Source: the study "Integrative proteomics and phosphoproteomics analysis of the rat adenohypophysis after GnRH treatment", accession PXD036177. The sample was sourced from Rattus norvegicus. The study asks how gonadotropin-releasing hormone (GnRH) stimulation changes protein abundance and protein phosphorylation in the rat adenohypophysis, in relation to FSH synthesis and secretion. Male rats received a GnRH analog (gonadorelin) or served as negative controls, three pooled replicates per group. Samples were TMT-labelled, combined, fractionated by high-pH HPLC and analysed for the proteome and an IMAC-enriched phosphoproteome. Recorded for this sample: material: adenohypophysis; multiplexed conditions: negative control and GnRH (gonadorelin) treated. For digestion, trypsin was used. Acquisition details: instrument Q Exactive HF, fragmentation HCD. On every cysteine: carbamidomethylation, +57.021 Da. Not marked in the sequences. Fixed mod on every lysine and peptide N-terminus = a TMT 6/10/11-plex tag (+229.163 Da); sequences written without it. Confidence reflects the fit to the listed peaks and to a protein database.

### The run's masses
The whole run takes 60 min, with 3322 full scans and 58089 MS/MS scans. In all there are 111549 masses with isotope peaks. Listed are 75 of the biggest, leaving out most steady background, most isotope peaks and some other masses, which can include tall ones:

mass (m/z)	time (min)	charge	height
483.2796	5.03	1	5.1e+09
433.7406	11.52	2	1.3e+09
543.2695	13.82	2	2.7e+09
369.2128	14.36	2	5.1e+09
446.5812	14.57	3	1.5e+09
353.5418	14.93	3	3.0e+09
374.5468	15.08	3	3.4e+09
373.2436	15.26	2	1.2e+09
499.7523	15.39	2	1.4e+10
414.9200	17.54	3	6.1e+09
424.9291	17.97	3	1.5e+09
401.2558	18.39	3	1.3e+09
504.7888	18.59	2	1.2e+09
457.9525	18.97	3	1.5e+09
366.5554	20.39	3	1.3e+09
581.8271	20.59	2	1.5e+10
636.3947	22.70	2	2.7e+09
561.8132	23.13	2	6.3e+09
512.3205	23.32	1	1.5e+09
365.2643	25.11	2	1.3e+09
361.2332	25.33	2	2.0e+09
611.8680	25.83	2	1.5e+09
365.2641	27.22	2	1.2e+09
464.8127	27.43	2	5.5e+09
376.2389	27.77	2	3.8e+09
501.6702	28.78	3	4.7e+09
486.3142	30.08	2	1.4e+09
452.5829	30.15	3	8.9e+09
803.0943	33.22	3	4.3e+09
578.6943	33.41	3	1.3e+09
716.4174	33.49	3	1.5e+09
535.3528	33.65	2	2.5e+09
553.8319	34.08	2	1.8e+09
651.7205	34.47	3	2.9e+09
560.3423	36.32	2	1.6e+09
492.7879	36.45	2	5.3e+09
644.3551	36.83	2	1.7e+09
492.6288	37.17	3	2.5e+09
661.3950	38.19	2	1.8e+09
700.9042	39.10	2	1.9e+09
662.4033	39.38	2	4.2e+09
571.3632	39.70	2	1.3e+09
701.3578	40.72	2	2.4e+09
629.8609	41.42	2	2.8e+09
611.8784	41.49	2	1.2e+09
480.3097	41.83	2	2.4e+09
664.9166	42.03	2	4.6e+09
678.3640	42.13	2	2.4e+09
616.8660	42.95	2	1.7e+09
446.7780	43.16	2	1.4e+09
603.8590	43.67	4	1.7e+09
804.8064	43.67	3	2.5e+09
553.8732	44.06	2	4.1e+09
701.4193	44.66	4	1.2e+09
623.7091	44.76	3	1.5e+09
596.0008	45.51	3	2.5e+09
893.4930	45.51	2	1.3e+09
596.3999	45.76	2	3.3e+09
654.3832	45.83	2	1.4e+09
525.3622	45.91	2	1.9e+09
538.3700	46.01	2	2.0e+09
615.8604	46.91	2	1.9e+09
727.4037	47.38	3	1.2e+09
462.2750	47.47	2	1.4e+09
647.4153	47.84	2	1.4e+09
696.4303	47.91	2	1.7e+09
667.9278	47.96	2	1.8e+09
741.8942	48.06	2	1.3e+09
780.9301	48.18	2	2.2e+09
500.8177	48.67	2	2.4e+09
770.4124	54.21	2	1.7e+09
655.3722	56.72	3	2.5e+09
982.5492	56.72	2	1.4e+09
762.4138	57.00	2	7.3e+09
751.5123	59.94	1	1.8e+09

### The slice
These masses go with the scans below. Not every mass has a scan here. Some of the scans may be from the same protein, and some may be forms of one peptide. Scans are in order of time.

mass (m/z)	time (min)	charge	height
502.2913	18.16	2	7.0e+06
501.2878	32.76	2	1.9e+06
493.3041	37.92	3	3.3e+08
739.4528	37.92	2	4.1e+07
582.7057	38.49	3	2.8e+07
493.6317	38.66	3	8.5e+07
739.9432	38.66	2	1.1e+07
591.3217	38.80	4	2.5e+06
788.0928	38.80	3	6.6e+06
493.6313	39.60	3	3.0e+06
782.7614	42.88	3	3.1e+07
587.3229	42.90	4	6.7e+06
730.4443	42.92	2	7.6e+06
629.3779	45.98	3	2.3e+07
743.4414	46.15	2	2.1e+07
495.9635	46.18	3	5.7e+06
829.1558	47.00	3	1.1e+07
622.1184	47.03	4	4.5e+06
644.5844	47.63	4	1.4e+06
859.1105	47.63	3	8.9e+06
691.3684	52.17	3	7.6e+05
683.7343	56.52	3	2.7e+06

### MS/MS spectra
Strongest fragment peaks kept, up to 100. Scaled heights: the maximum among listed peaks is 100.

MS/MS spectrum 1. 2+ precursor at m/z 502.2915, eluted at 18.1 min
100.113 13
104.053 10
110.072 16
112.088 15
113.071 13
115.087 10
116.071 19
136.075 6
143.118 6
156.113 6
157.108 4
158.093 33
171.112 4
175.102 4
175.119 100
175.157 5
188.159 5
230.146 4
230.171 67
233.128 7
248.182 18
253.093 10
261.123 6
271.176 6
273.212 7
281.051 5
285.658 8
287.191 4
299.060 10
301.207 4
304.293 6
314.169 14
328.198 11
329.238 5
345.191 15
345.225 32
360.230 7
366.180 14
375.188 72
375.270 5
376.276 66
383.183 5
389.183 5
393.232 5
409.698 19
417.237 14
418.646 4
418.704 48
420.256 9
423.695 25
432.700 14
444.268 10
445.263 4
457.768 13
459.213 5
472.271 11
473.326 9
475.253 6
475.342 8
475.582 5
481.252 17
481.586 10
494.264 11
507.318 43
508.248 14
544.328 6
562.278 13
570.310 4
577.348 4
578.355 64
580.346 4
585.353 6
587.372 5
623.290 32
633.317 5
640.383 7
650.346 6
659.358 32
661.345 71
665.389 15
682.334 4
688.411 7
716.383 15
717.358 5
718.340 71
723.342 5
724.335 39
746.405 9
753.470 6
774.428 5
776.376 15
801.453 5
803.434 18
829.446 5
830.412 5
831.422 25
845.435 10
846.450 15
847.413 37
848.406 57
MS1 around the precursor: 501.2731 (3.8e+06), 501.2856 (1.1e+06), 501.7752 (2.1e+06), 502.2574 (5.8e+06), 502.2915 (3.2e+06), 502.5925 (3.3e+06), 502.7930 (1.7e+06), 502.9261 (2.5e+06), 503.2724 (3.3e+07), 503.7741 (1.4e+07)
Best candidate: GSAVDGLR (fairly confident)
From: Ashwin (Q5RJT0)
Peak labels:
- 175.119: y1 +R
- 345.225: y3 +GL
- 287.191: b1 +G
- 445.263: b3 +SA
- 544.328: b4 +V
- 659.358: b5 +D
- 716.383: b6 +G
- 157.108: y1-H2O
- 158.093: y1-NH3
- 271.176: y2-NH3
- 328.198: y3-NH3
- 112.088: imm(R-NH3)
- 230.171: intact tag
Another precursor seems to contribute: DVGCGLR [z=2] - b2 444.268, y5 562.278, y6 661.345, b5 718.340, b6 831.422

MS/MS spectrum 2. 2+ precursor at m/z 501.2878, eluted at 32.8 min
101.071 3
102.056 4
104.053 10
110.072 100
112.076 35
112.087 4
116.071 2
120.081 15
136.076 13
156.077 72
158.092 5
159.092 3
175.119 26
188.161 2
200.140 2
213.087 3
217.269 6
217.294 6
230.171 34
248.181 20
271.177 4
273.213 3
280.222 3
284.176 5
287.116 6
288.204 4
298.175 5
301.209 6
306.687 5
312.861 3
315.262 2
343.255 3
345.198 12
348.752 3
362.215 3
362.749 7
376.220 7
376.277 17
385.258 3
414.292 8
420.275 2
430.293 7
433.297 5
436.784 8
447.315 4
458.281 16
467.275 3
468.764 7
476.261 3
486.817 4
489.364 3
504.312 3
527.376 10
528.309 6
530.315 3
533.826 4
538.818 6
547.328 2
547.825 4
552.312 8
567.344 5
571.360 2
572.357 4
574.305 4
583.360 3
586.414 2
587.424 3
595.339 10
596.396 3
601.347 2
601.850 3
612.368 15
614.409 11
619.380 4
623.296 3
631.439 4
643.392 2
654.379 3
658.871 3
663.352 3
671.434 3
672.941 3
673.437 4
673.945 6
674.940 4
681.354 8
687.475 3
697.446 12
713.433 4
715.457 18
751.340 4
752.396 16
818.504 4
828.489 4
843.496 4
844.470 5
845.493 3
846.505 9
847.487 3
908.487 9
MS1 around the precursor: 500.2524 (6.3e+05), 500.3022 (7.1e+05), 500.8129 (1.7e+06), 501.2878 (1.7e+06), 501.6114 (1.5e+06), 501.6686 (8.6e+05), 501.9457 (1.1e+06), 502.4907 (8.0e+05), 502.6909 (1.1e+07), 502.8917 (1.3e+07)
Best candidate: ALLSTMH (fairly confident)
From: Auxilin (Dnajc6, A0A8I6AMT9)
Peak labels:
- 156.077: y1 +H
- 287.116: y2 +M
- 301.209: b1 +A
- 414.292: b2 +L
- 527.376: b3 +L
- 614.409: b4 +S
- 715.457: b5 +T
- 846.505: b6 +M
- 596.396: b4-H2O
- 697.446: b5-H2O
- 828.489: b6-H2O
- 273.213: a1
- 586.414: a4
- 818.504: a6
- 104.053: imm(M)
- 110.072: imm(H)
- 230.171: intact tag

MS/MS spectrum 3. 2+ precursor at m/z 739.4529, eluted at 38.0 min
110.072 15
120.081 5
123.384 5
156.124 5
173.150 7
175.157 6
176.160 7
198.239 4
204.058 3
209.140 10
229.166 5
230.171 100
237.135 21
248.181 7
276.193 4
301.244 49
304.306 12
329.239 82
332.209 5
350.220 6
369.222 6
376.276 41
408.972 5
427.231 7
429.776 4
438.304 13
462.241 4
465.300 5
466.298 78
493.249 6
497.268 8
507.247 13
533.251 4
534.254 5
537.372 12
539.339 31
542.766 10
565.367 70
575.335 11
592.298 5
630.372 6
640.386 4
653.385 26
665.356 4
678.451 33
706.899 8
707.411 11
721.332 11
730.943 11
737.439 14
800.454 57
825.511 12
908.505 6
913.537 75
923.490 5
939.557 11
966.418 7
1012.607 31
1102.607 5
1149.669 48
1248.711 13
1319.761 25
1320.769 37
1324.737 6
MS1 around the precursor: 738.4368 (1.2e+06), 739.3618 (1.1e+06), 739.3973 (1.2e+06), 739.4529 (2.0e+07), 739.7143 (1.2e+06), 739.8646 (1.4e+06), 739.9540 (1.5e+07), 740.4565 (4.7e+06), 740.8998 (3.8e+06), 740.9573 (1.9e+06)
Best candidate: VHVIFNYK (confident)
From: Calreticulin (Calr, P18418)
Peak labels:
- 376.276: y1 +K
- 539.339: y2 +Y
- 653.385: y3 +N
- 800.454: y4 +F
- 913.537: y5 +I
- 1012.607: y6 +V
- 1149.669: y7 +H
- 575.335: y7²⁺
- 329.239: b1 +V
- 466.298: b2 +H
- 565.367: b3 +V
- 678.451: b4 +I
- 825.511: b5 +F
- 939.557: b6 +N
- 301.244: a1
- 438.304: a2
- 537.372: a3
- 730.943: parent-NH3²⁺
- 209.140: internal HV-CO
- 237.135: internal HV
- 350.220: internal HVI
- 110.072: imm(H)
- 120.081: imm(F)
- 230.171: intact tag

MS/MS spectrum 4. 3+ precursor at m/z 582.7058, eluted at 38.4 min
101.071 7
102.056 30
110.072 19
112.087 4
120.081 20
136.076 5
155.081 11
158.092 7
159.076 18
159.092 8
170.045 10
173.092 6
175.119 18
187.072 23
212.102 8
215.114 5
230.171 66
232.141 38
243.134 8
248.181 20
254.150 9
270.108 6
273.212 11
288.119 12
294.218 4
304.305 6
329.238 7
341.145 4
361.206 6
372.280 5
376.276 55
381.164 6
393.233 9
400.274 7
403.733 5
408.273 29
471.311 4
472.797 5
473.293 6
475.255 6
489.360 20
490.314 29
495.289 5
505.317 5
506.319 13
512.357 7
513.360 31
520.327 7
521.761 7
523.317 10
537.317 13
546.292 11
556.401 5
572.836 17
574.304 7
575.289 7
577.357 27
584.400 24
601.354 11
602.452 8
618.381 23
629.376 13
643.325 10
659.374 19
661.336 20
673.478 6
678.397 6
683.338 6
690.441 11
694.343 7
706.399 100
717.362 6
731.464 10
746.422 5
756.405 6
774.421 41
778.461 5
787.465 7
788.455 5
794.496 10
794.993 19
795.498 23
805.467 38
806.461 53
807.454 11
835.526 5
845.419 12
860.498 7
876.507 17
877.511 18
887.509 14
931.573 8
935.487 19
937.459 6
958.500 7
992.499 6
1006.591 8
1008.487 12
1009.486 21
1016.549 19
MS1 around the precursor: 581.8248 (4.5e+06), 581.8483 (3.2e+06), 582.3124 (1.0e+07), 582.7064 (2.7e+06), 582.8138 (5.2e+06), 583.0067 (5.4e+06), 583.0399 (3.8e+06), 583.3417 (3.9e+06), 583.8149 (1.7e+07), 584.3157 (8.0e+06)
Best candidate: KLDEEALLK (fairly confident)
From: U4/U6.U5 tri-snRNP-associated protein 1 (Sart1, Q5XIW8)
Peak labels:
- 376.276: y1 +K
- 489.360: y2 +L
- 673.478: y4 +AL
- 931.573: y6 +EE
- 294.218: b1²⁺ +K
- 408.273: b3²⁺ +LD
- 472.797: b4²⁺ +E
- 537.317: b5²⁺ +E
- 572.836: b6²⁺ +A
- 629.376: b7²⁺ +L
- 102.056: imm(E)
- 230.171: intact tag

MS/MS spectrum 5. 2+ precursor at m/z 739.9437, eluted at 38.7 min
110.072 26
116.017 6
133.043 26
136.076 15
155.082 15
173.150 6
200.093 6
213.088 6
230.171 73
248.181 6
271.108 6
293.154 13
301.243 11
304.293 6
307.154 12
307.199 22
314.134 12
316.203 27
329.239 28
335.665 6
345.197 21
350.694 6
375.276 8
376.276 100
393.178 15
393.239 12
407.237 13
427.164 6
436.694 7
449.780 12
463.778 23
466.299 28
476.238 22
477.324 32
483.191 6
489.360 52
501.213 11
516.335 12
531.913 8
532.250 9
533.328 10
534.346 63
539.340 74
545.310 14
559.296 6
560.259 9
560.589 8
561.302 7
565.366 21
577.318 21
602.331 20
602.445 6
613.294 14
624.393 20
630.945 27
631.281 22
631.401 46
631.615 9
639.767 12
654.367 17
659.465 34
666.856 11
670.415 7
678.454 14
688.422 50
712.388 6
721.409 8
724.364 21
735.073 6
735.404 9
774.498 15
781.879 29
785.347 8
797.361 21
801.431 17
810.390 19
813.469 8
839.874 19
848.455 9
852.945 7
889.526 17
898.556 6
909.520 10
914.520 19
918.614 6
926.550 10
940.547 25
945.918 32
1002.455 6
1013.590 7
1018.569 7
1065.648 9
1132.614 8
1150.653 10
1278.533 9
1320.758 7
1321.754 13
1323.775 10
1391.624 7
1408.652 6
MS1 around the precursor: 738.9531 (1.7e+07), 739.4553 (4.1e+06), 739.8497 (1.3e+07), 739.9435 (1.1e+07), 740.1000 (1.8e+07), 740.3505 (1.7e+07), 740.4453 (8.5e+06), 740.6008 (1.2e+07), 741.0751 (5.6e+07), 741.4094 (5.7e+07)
Relative to scan 3, the neutral mass is about 0.98 Da heavier. Shared peaks include scan 3's b1, b2, b3, b4, y1 and y2. Shifted by that mass: that scan's b6 to 940.547, y3 to 654.367, y4 to 801.431, y5 to 914.520, y6 to 1013.590.
Best candidate: VHVIFN[Deamidated]YK (confident)
From: Calreticulin (Calr, P18418)
Peak labels:
- 376.276: y1 +K
- 539.340: y2 +Y
- 654.367: y3 +N[Deamidated]
- 801.431: y4 +F
- 914.520: y5 +I
- 1013.590: y6 +V
- 1150.653: y7 +H
- 329.239: b1 +V
- 466.299: b2 +H
- 565.366: b3 +V
- 678.454: b4 +I
- 940.547: b6 +FN[Deamidated]
- 301.243: a1
- 110.072: imm(H)
- 136.076: imm(Y)
- 230.171: intact tag

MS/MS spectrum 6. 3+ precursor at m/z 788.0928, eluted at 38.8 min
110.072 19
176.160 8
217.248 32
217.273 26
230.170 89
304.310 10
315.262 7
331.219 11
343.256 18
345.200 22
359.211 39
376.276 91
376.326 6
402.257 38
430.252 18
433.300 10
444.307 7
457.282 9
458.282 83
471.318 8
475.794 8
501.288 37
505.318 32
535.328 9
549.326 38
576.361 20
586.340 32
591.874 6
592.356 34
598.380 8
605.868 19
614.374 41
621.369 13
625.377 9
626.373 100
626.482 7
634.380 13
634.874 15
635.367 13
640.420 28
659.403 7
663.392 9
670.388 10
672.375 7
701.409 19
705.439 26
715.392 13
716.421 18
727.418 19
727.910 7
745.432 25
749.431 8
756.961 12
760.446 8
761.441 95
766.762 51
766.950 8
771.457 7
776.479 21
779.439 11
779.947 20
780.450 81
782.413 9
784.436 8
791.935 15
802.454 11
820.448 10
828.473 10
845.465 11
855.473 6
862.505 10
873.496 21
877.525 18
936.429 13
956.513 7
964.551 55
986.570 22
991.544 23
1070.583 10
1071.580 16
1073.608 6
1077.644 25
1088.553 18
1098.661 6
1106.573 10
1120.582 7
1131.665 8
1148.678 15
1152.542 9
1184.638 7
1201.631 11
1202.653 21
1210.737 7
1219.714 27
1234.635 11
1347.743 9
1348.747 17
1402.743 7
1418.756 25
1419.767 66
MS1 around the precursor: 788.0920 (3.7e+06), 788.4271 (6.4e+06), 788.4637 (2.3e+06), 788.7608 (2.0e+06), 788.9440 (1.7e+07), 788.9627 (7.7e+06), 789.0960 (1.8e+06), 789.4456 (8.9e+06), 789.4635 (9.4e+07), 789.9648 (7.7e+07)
Best candidate: KTDFFIGGEEGM[Oxidation]AEK (confident)
From: Nuclear migration protein nudC (Nudc, Q63525)
Peak labels:
- 376.276: y1 +K
- 505.318: y2 +E
- 576.361: y3 +A
- 1152.542: y9
- 402.257: b3²⁺ +KTD
- 475.794: b4²⁺ +F
- 549.326: b5²⁺ +F
- 1210.737: b6 +I
- 605.868: b6²⁺
- 634.380: b7²⁺ +G
- 727.418: b9²⁺ +GE
- 791.935: b10²⁺ +E
- 820.448: b11²⁺ +G
- 716.421: y5-CH4SO
- 845.465: y6-CH4SO
- 1088.553: y9-CH4SO
- 1201.631: y10-CH4SO
- 625.377: b7-H2O²⁺
- 766.762: parent-CH4SO³⁺
- 782.413: parent-NH3³⁺
- 230.170: intact tag

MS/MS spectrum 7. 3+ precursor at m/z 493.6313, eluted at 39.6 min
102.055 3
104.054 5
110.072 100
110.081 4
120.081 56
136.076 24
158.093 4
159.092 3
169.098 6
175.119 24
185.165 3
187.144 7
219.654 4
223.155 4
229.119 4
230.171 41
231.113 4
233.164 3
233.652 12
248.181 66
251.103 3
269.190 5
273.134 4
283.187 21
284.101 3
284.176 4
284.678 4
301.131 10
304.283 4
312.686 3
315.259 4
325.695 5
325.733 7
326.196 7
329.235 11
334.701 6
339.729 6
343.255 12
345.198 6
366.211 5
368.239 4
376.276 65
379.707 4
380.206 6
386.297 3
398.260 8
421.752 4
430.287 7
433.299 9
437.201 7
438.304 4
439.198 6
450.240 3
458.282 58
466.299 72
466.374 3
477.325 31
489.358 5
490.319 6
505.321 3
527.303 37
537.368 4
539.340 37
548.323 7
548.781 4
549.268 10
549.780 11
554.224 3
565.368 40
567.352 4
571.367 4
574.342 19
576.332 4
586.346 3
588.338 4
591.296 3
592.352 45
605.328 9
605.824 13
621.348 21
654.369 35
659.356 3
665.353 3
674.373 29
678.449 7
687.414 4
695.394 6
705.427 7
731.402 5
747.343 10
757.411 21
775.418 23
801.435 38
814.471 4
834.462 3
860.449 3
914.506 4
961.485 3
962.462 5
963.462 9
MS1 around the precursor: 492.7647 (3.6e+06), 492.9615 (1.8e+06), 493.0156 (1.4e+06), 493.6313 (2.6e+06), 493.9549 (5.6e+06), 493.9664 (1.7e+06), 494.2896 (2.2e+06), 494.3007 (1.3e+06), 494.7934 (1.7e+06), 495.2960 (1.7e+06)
The same neutral mass as scan 5, at another charge. Recurring here: that scan's b1, b2, b3, b4, y1, y2, y3 and y4.
Best candidate: VHVIFN[Deamidated]YK (confident)
From: Calreticulin (Calr, P18418)
Peak labels:
- 376.276: y1 +K
- 539.340: y2 +Y
- 654.369: y3 +N[Deamidated]
- 801.435: y4 +F
- 329.235: b1 +V
- 466.299: b2 +H
- 233.652: b2²⁺
- 565.368: b3 +V
- 283.187: b3²⁺
- 678.449: b4 +I
- 339.729: b4²⁺
- 438.304: a2
- 537.368: a3
- 110.072: imm(H)
- 120.081: imm(F)
- 136.076: imm(Y)
- 230.171: intact tag

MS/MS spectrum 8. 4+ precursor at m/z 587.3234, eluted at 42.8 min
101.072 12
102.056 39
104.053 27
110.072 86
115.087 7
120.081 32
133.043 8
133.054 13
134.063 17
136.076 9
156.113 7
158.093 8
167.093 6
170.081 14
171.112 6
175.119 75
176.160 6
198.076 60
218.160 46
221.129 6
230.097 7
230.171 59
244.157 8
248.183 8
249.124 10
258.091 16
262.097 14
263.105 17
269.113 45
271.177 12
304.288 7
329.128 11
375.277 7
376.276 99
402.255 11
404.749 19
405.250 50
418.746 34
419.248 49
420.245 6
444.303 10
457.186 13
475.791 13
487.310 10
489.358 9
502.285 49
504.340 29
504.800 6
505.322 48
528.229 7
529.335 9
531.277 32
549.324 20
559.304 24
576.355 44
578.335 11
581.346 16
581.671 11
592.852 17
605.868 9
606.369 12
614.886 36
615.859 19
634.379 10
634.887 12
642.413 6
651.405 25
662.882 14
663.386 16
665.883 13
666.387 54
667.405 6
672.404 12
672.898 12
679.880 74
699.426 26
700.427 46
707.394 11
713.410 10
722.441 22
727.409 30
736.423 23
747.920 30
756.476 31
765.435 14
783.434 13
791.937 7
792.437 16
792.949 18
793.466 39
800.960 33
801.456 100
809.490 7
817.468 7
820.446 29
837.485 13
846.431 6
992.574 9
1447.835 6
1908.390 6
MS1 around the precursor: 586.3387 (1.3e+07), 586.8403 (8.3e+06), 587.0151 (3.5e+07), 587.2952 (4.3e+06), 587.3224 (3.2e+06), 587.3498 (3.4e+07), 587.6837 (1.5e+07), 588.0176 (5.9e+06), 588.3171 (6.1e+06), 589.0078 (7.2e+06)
Against scan 6, the neutral mass is about 15.99 Da lighter. Recurring here: that scan's b6²⁺, b7²⁺, b9²⁺, b10²⁺, b11²⁺, y1, y2 and y3.
Best candidate: KTDFFIGGEEGMAEK (confident)
From: Nuclear migration protein nudC (Nudc, Q63525)
Peak labels:
- 376.276: y1 +K
- 505.322: y2 +E
- 576.355: y3 +A
- 707.394: y4 +M
- 402.255: b3²⁺ +KTD
- 475.791: b4²⁺ +F
- 549.324: b5²⁺ +F
- 605.868: b6²⁺ +I
- 634.379: b7²⁺ +G
- 662.882: b8²⁺ +G
- 727.409: b9²⁺ +E
- 791.937: b10²⁺ +E
- 820.446: b11²⁺ +G
- 487.310: y2-H2O
- 244.157: y2-H2O²⁺
- 102.056: imm(E)
- 104.053: imm(M)
- 120.081: imm(F)
- 230.171: intact tag
- 606.369: b6²⁺ M+1
- 634.887: b7²⁺ M+1
- 663.386: b8²⁺ M+1

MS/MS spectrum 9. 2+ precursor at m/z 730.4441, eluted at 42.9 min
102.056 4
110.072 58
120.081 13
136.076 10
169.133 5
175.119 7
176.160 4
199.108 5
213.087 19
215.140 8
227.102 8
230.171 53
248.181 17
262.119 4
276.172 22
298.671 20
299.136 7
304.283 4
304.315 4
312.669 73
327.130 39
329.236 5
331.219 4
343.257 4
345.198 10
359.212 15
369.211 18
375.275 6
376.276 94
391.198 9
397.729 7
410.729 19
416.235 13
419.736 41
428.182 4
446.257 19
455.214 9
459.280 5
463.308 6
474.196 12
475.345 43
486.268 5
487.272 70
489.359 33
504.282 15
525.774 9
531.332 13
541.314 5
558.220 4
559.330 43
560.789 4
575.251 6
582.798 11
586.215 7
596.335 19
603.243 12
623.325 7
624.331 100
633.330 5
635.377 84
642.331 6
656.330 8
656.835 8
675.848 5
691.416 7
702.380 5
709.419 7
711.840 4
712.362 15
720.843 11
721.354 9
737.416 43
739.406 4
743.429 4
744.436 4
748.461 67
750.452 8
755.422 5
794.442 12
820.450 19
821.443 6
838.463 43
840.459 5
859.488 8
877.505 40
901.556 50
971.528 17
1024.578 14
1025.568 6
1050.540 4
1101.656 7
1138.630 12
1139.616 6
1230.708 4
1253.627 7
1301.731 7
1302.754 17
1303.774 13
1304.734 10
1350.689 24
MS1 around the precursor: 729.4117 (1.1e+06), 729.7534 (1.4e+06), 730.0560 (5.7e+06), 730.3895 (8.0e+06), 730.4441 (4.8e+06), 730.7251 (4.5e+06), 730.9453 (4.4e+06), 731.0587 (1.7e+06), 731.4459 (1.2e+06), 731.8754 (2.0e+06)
Best candidate: ESIPLSDLK (fairly confident)
From: TBC1 domain containing kinase (Tbck, A0ABK0M685)
Peak labels:
- 376.276: y1 +K
- 489.359: y2 +L
- 691.416: y4 +SD
- 901.556: y6 +PL
- 1101.656: y8 +SI
- 359.212: b1 +E
- 559.330: b3 +SI
- 971.528: b7
- 541.314: b3-H2O
- 331.219: a1
- 531.332: a3
- 102.056: imm(E)
- 230.171: intact tag

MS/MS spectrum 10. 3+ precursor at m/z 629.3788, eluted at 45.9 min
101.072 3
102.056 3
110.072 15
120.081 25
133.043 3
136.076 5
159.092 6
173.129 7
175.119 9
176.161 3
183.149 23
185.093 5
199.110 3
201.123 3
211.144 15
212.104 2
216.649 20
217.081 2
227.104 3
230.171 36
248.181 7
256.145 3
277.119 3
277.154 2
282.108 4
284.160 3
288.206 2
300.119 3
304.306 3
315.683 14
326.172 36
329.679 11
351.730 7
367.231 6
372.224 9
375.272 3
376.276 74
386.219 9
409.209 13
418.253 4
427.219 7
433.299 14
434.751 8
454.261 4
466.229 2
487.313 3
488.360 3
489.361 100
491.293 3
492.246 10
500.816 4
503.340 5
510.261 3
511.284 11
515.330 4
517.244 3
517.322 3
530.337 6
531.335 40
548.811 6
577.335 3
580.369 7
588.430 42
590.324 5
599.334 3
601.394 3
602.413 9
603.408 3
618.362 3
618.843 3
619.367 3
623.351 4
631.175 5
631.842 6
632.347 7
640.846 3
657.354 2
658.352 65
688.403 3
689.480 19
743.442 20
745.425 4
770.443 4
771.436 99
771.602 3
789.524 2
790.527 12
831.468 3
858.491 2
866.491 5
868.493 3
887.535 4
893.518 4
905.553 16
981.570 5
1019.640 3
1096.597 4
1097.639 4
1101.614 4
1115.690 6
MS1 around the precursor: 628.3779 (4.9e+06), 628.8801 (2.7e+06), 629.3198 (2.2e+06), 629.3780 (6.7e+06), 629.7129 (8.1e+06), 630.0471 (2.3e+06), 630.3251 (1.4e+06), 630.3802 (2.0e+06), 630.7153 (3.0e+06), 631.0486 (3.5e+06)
Best candidate: HSGFIPLDTTVLK (confident)
From: Auxilin (Dnajc6, A0A8I6AMT9)
Peak labels:
- 376.276: y1 +K
- 489.361: y2 +L
- 588.430: y3 +V
- 689.480: y4 +T
- 790.527: y5 +T
- 905.553: y6 +D
- 1115.690: y8 +PL
- 367.231: b1 +H
- 454.261: b2 +S
- 511.284: b3 +G
- 256.145: b3²⁺
- 658.352: b4 +F
- 329.679: b4²⁺
- 771.436: b5 +I
- 386.219: b5²⁺
- 868.493: b6 +P
- 434.751: b6²⁺
- 981.570: b7 +L
- 491.293: b7²⁺
- 1096.597: b8 +D
- 548.811: b8²⁺
- 599.334: b9²⁺ +T
- 887.535: y6-H2O
- 500.816: y7-H2O²⁺
- 590.324: b9-H2O²⁺
- 640.846: b10-H2O²⁺
- 743.442: a5
- 173.129: internal TV-CO
- 183.149: internal IP-CO
- 201.123: internal TV
- 211.144: internal IP
- 217.081: internal DT
- 326.172: internal PLD
- 427.219: internal PLDT
- 110.072: imm(H)
- 120.081: imm(F)
- 230.171: intact tag

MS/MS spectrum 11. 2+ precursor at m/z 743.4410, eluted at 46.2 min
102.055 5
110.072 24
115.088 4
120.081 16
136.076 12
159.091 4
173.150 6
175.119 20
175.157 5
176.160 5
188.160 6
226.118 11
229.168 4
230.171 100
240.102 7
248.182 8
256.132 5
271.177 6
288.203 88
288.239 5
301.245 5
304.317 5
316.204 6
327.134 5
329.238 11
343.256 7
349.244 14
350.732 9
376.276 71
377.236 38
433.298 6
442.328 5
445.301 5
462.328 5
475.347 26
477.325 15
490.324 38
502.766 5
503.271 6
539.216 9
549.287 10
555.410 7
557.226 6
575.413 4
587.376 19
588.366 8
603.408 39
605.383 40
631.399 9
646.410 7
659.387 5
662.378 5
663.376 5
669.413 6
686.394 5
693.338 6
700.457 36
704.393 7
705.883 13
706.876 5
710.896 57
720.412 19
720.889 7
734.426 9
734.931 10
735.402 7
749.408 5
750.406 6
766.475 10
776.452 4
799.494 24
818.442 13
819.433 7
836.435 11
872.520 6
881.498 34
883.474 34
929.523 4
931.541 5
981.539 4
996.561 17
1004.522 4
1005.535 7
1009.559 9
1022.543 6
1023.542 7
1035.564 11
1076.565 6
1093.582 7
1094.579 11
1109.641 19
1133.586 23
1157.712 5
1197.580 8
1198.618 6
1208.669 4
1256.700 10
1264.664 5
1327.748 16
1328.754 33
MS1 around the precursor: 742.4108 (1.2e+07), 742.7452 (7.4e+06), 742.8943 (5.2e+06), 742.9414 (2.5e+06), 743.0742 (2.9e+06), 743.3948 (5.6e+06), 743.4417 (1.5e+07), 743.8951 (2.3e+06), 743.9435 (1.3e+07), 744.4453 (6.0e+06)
Best candidate: FLLYDQTK (confident)
From: DNA polymerase delta interacting protein 2 (Poldip2, A0A8I6A984)
Peak labels:
- 376.276: y1 +K
- 477.325: y2 +T
- 605.383: y3 +Q
- 720.412: y4 +D
- 883.474: y5 +Y
- 996.561: y6 +L
- 1109.641: y7 +L
- 377.236: b1 +F
- 490.324: b2 +L
- 603.408: b3 +L
- 766.475: b4 +Y
- 881.498: b5 +D
- 1009.559: b6 +Q
- 587.376: y3-H2O
- 1093.582: b7-NH3
- 349.244: a1
- 462.328: a2
- 575.413: a3
- 734.931: parent-NH3²⁺
- 120.081: imm(F)
- 136.076: imm(Y)
- 230.171: intact tag
Another precursor seems to contribute: FGDLSSVSAIM[Oxidation]GNPQVK [z=3] - y2 475.347, b3 549.287, b4 662.378, y4 700.457, b5 749.408, b6 836.435, b8 1022.543

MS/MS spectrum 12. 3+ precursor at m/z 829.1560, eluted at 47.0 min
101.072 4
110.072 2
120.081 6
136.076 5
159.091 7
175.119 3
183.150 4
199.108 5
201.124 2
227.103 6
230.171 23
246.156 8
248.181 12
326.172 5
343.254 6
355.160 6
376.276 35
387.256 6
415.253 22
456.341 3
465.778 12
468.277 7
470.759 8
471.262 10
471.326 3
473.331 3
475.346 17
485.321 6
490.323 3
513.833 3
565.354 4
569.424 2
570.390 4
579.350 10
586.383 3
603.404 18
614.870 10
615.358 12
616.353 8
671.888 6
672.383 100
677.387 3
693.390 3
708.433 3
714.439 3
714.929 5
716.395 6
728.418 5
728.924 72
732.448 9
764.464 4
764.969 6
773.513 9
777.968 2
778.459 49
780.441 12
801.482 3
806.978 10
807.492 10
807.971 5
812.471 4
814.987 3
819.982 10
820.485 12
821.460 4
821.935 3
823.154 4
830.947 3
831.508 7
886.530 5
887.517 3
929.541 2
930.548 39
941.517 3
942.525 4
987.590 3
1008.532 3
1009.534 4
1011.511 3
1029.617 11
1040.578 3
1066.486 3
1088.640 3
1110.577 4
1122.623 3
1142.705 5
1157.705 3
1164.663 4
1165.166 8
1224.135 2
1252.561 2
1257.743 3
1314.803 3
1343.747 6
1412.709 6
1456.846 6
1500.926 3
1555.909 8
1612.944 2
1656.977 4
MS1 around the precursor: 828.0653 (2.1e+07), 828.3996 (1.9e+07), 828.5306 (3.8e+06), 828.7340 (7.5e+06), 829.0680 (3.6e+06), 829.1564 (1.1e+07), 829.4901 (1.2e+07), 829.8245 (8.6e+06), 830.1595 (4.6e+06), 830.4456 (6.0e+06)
Best candidate: WKPVGMADLVTPEQVK (confident)
From: Auxilin (Dnajc6, A0A8I6AMT9)
Peak labels:
- 376.276: y1 +K
- 475.346: y2 +V
- 603.404: y3 +Q
- 732.448: y4 +E
- 415.253: y5²⁺ +P
- 930.548: y6 +T
- 465.778: y6²⁺
- 1029.617: y7 +V
- 1142.705: y8 +L
- 773.513: b2 +WK
- 387.256: b2²⁺
- 485.321: b4²⁺ +PV
- 513.833: b5²⁺ +G
- 1157.705: b6 +M
- 579.350: b6²⁺
- 614.870: b7²⁺ +A
- 1343.747: b8 +D
- 672.383: b8²⁺
- 1456.846: b9 +L
- 728.924: b9²⁺
- 1555.909: b10 +V
- 778.459: b10²⁺
- 1656.977: b11 +T
- 586.383: y3-NH3
- 714.439: y4-H2O
- 812.471: y5-NH3
- 819.982: b11-H2O²⁺
- 823.154: parent-H2O³⁺
- 199.108: internal TP
- 201.124: internal VT
- 227.103: internal PE
- 355.160: internal PEQ
- 101.072: imm(Q)
- 159.091: imm(W)
- 230.171: intact tag
- 820.485: b11-H2O²⁺ M+1

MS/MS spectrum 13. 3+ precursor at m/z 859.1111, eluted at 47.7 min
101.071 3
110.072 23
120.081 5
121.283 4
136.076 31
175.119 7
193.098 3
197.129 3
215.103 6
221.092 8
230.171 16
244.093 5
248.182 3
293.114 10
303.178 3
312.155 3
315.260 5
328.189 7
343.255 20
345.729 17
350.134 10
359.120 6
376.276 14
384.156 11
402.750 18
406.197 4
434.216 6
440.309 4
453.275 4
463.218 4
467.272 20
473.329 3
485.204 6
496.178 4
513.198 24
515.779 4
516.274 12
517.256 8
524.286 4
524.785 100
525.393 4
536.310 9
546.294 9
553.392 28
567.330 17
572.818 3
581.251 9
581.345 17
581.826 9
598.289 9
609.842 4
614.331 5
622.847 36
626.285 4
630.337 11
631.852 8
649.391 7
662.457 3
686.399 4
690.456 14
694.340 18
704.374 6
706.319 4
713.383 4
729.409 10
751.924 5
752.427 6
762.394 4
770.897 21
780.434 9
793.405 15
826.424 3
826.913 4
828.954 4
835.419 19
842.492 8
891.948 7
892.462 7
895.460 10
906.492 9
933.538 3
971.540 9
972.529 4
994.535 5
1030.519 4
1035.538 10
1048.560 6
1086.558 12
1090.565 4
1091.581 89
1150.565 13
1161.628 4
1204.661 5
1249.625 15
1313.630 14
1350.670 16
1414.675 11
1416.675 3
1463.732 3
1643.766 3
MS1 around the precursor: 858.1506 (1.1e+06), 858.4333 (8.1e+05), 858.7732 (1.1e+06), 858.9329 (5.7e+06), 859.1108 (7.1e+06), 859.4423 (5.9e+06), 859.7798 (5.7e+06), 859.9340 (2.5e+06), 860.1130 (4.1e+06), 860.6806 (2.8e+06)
Best candidate: IPIHNEDITYDELVLM[Oxidation]MQR (fairly confident); alternatively IPIHNEDITYDELVLMM[Oxidation]QR (doubtful)
From: RCG52996, isoform CRA_a (Tfg, Q6AYR1)
Peak labels (top candidate):
- 175.119: y1 +R
- 303.178: y2 +Q
- 434.216: y3 +M
- 581.251: y4 +M[Oxidation]
- 694.340: y5 +L
- 793.405: y6 +V
- 906.492: y7 +L
- 1035.538: y8 +E
- 1150.565: y9 +D
- 1313.630: y10 +Y
- 1414.675: y11 +T
- 343.255: b1 +I
- 440.309: b2 +P
- 553.392: b3 +I
- 690.456: b4 +H
- 345.729: b4²⁺
- 402.750: b5²⁺ +N
- 933.538: b6 +E
- 467.272: b6²⁺
- 1048.560: b7 +D
- 524.785: b7²⁺
- 631.852: b9²⁺ +IT
- 713.383: b10²⁺ +Y
- 770.897: b11²⁺ +D
- 835.419: b12²⁺ +E
- 517.256: y4-CH4SO
- 630.337: y5-CH4SO
- 729.409: y6-CH4SO
- 842.492: y7-CH4SO
- 971.540: y8-CH4SO
- 1086.558: y9-CH4SO
- 1249.625: y10-CH4SO
- 1350.670: y11-CH4SO
- 515.779: b7-H2O²⁺
- 516.274: b7-NH3²⁺
- 572.818: b8-NH3²⁺
- 622.847: b9-H2O²⁺
- 704.374: b10-H2O²⁺
- 826.913: b12-NH3²⁺
- 315.260: a1
- 525.393: a3
- 662.457: a4
- 244.093: internal NE
- 359.120: internal NED
- 496.178: internal HNED
- 706.319: internal PIHNED
- 101.071: imm(Q)
- 110.072: imm(H)
- 136.076: imm(Y)
- 230.171: intact tag

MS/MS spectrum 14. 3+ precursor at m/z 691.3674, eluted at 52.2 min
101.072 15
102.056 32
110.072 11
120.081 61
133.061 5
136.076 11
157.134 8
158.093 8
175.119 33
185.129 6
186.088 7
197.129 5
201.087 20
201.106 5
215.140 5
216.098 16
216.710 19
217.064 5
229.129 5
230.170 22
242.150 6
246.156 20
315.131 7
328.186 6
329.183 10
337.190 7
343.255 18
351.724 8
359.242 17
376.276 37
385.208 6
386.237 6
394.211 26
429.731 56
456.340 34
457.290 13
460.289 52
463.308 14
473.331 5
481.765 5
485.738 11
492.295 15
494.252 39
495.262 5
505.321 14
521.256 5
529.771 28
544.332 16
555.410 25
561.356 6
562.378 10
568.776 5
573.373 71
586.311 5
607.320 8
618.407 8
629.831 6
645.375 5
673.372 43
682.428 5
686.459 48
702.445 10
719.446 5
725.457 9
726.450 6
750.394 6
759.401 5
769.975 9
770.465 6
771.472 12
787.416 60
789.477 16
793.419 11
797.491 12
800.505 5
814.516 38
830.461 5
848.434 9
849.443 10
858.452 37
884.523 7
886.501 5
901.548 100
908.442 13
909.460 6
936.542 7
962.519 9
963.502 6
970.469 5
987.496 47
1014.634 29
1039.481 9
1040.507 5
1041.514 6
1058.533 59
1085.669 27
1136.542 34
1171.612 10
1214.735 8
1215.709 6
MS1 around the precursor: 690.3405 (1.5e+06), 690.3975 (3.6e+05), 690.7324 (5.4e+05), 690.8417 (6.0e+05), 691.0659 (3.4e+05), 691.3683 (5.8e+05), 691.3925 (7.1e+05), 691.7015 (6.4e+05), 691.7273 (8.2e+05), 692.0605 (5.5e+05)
Best candidate: IIVM[Oxidation]SFPMDSVDIGFR (confident)
From: Auxilin (Dnajc6, A0A8I6AMT9)
Peak labels:
- 175.119: y1 +R
- 492.295: y4 +IGF
- 607.320: y5 +D
- 793.419: y7 +SV
- 908.442: y8 +D
- 1039.481: y9 +M
- 1136.542: y10 +P
- 568.776: y10²⁺
- 343.255: b1 +I
- 456.340: b2 +I
- 555.410: b3 +V
- 702.445: b4 +M[Oxidation]
- 789.477: b5 +S
- 936.542: b6 +F
- 158.093: y1-NH3
- 771.472: b5-H2O
- 120.081: imm(F)
- 230.170: intact tag

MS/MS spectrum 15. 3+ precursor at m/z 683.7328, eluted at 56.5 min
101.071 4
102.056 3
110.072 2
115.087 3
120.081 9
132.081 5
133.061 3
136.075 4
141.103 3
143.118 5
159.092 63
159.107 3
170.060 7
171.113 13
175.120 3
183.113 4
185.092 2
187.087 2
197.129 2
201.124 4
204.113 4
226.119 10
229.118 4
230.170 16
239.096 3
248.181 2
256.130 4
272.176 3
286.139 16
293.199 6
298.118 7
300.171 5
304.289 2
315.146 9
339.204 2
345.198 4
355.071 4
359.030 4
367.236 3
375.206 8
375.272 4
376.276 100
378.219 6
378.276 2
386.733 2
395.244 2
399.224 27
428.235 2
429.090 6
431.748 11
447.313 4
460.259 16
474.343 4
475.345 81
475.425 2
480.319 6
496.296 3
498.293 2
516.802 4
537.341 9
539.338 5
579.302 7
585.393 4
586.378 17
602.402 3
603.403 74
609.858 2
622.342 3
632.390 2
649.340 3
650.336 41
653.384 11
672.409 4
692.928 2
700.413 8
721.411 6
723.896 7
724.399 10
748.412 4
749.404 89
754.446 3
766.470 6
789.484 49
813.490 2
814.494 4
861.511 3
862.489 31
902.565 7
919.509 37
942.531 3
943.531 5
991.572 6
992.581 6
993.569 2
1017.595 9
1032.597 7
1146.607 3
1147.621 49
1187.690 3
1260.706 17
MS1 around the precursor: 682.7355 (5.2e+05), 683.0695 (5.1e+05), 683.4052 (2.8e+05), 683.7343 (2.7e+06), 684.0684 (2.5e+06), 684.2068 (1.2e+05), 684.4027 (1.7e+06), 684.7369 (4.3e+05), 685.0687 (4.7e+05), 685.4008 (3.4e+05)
Best candidate: DSFAVLGLDLWQVK (confident)
From: Calreticulin (Calr, P18418)
Peak labels:
- 376.276: y1 +K
- 475.345: y2 +V
- 603.403: y3 +Q
- 789.484: y4 +W
- 395.244: y4²⁺
- 902.565: y5 +L
- 1017.595: y6 +D
- 1187.690: y8 +GL
- 345.198: b1 +D
- 579.302: b3 +SF
- 650.336: b4 +A
- 749.404: b5 +V
- 862.489: b6 +L
- 919.509: b7 +G
- 1032.597: b8 +L
- 1147.621: b9 +D
- 1260.706: b10 +L
- 585.393: y3-H2O
- 586.378: y3-NH3
- 386.733: y4-NH3²⁺
- 622.342: a4
- 721.411: a5
- 143.118: internal AV-CO
- 171.113: internal AV
- 201.124: internal LD-CO
- 229.118: internal LD
- 272.176: internal LW-CO
- 286.139: internal GLD
- 300.171: internal LW
- 315.146: internal WQ
- 399.224: internal LGLD
- 101.071: imm(Q)
- 120.081: imm(F)
- 159.092: imm(W)
- 230.170: intact tag

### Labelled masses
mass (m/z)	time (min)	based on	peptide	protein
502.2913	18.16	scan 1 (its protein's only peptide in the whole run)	GSAVDGLR	Ashwin (Q5RJT0) (rests on one peptide)
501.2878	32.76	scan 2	ALLSTMH	Dnajc6
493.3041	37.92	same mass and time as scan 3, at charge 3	VHVIFNYK	Calr
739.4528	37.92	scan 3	VHVIFNYK	Calr
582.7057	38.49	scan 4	KLDEEALLK	Sart1
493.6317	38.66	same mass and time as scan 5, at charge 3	VHVIFN[Deamidated]YK	Calr
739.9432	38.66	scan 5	VHVIFN[Deamidated]YK	Calr
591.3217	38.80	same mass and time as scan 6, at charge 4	KTDFFIGGEEGM[Oxidation]AEK	Nudc
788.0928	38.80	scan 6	KTDFFIGGEEGM[Oxidation]AEK	Nudc
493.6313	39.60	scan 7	VHVIFN[Deamidated]YK	Calr
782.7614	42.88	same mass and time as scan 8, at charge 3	KTDFFIGGEEGMAEK	Nudc
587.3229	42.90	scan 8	KTDFFIGGEEGMAEK	Nudc
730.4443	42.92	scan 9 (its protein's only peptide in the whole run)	ESIPLSDLK	Tbck (rests on one peptide)
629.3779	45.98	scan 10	HSGFIPLDTTVLK	Dnajc6
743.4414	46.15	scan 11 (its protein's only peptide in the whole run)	FLLYDQTK	Poldip2 (rests on one peptide)
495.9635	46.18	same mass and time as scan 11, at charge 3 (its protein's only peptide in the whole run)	FLLYDQTK	Poldip2 (rests on one peptide)
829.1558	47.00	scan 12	WKPVGMADLVTPEQVK	Dnajc6
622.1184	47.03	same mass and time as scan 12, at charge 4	WKPVGMADLVTPEQVK	Dnajc6
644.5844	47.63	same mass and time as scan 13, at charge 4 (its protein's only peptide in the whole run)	IPIHNEDITYDELVLM[Oxidation]MQR (site uncertain)	Tfg (rests on one peptide)
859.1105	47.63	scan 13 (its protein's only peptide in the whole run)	IPIHNEDITYDELVLM[Oxidation]MQR (site uncertain)	Tfg (rests on one peptide)
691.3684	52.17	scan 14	IIVM[Oxidation]SFPMDSVDIGFR	Dnajc6
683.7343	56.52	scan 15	DSFAVLGLDLWQVK	Calr

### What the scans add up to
- Scans 2, 10, 12 and 14: 4 peptides of Auxilin (Dnajc6, A0A8I6AMT9). These scans cover residues 128-143, 381-393, 890-896 and 906-921 of its 968 residues.
- Scans 3, 5, 7 and 15: 2 peptides of Calreticulin (Calr, P18418). These scans cover residues 144-151 and 309-322 of its 416 residues.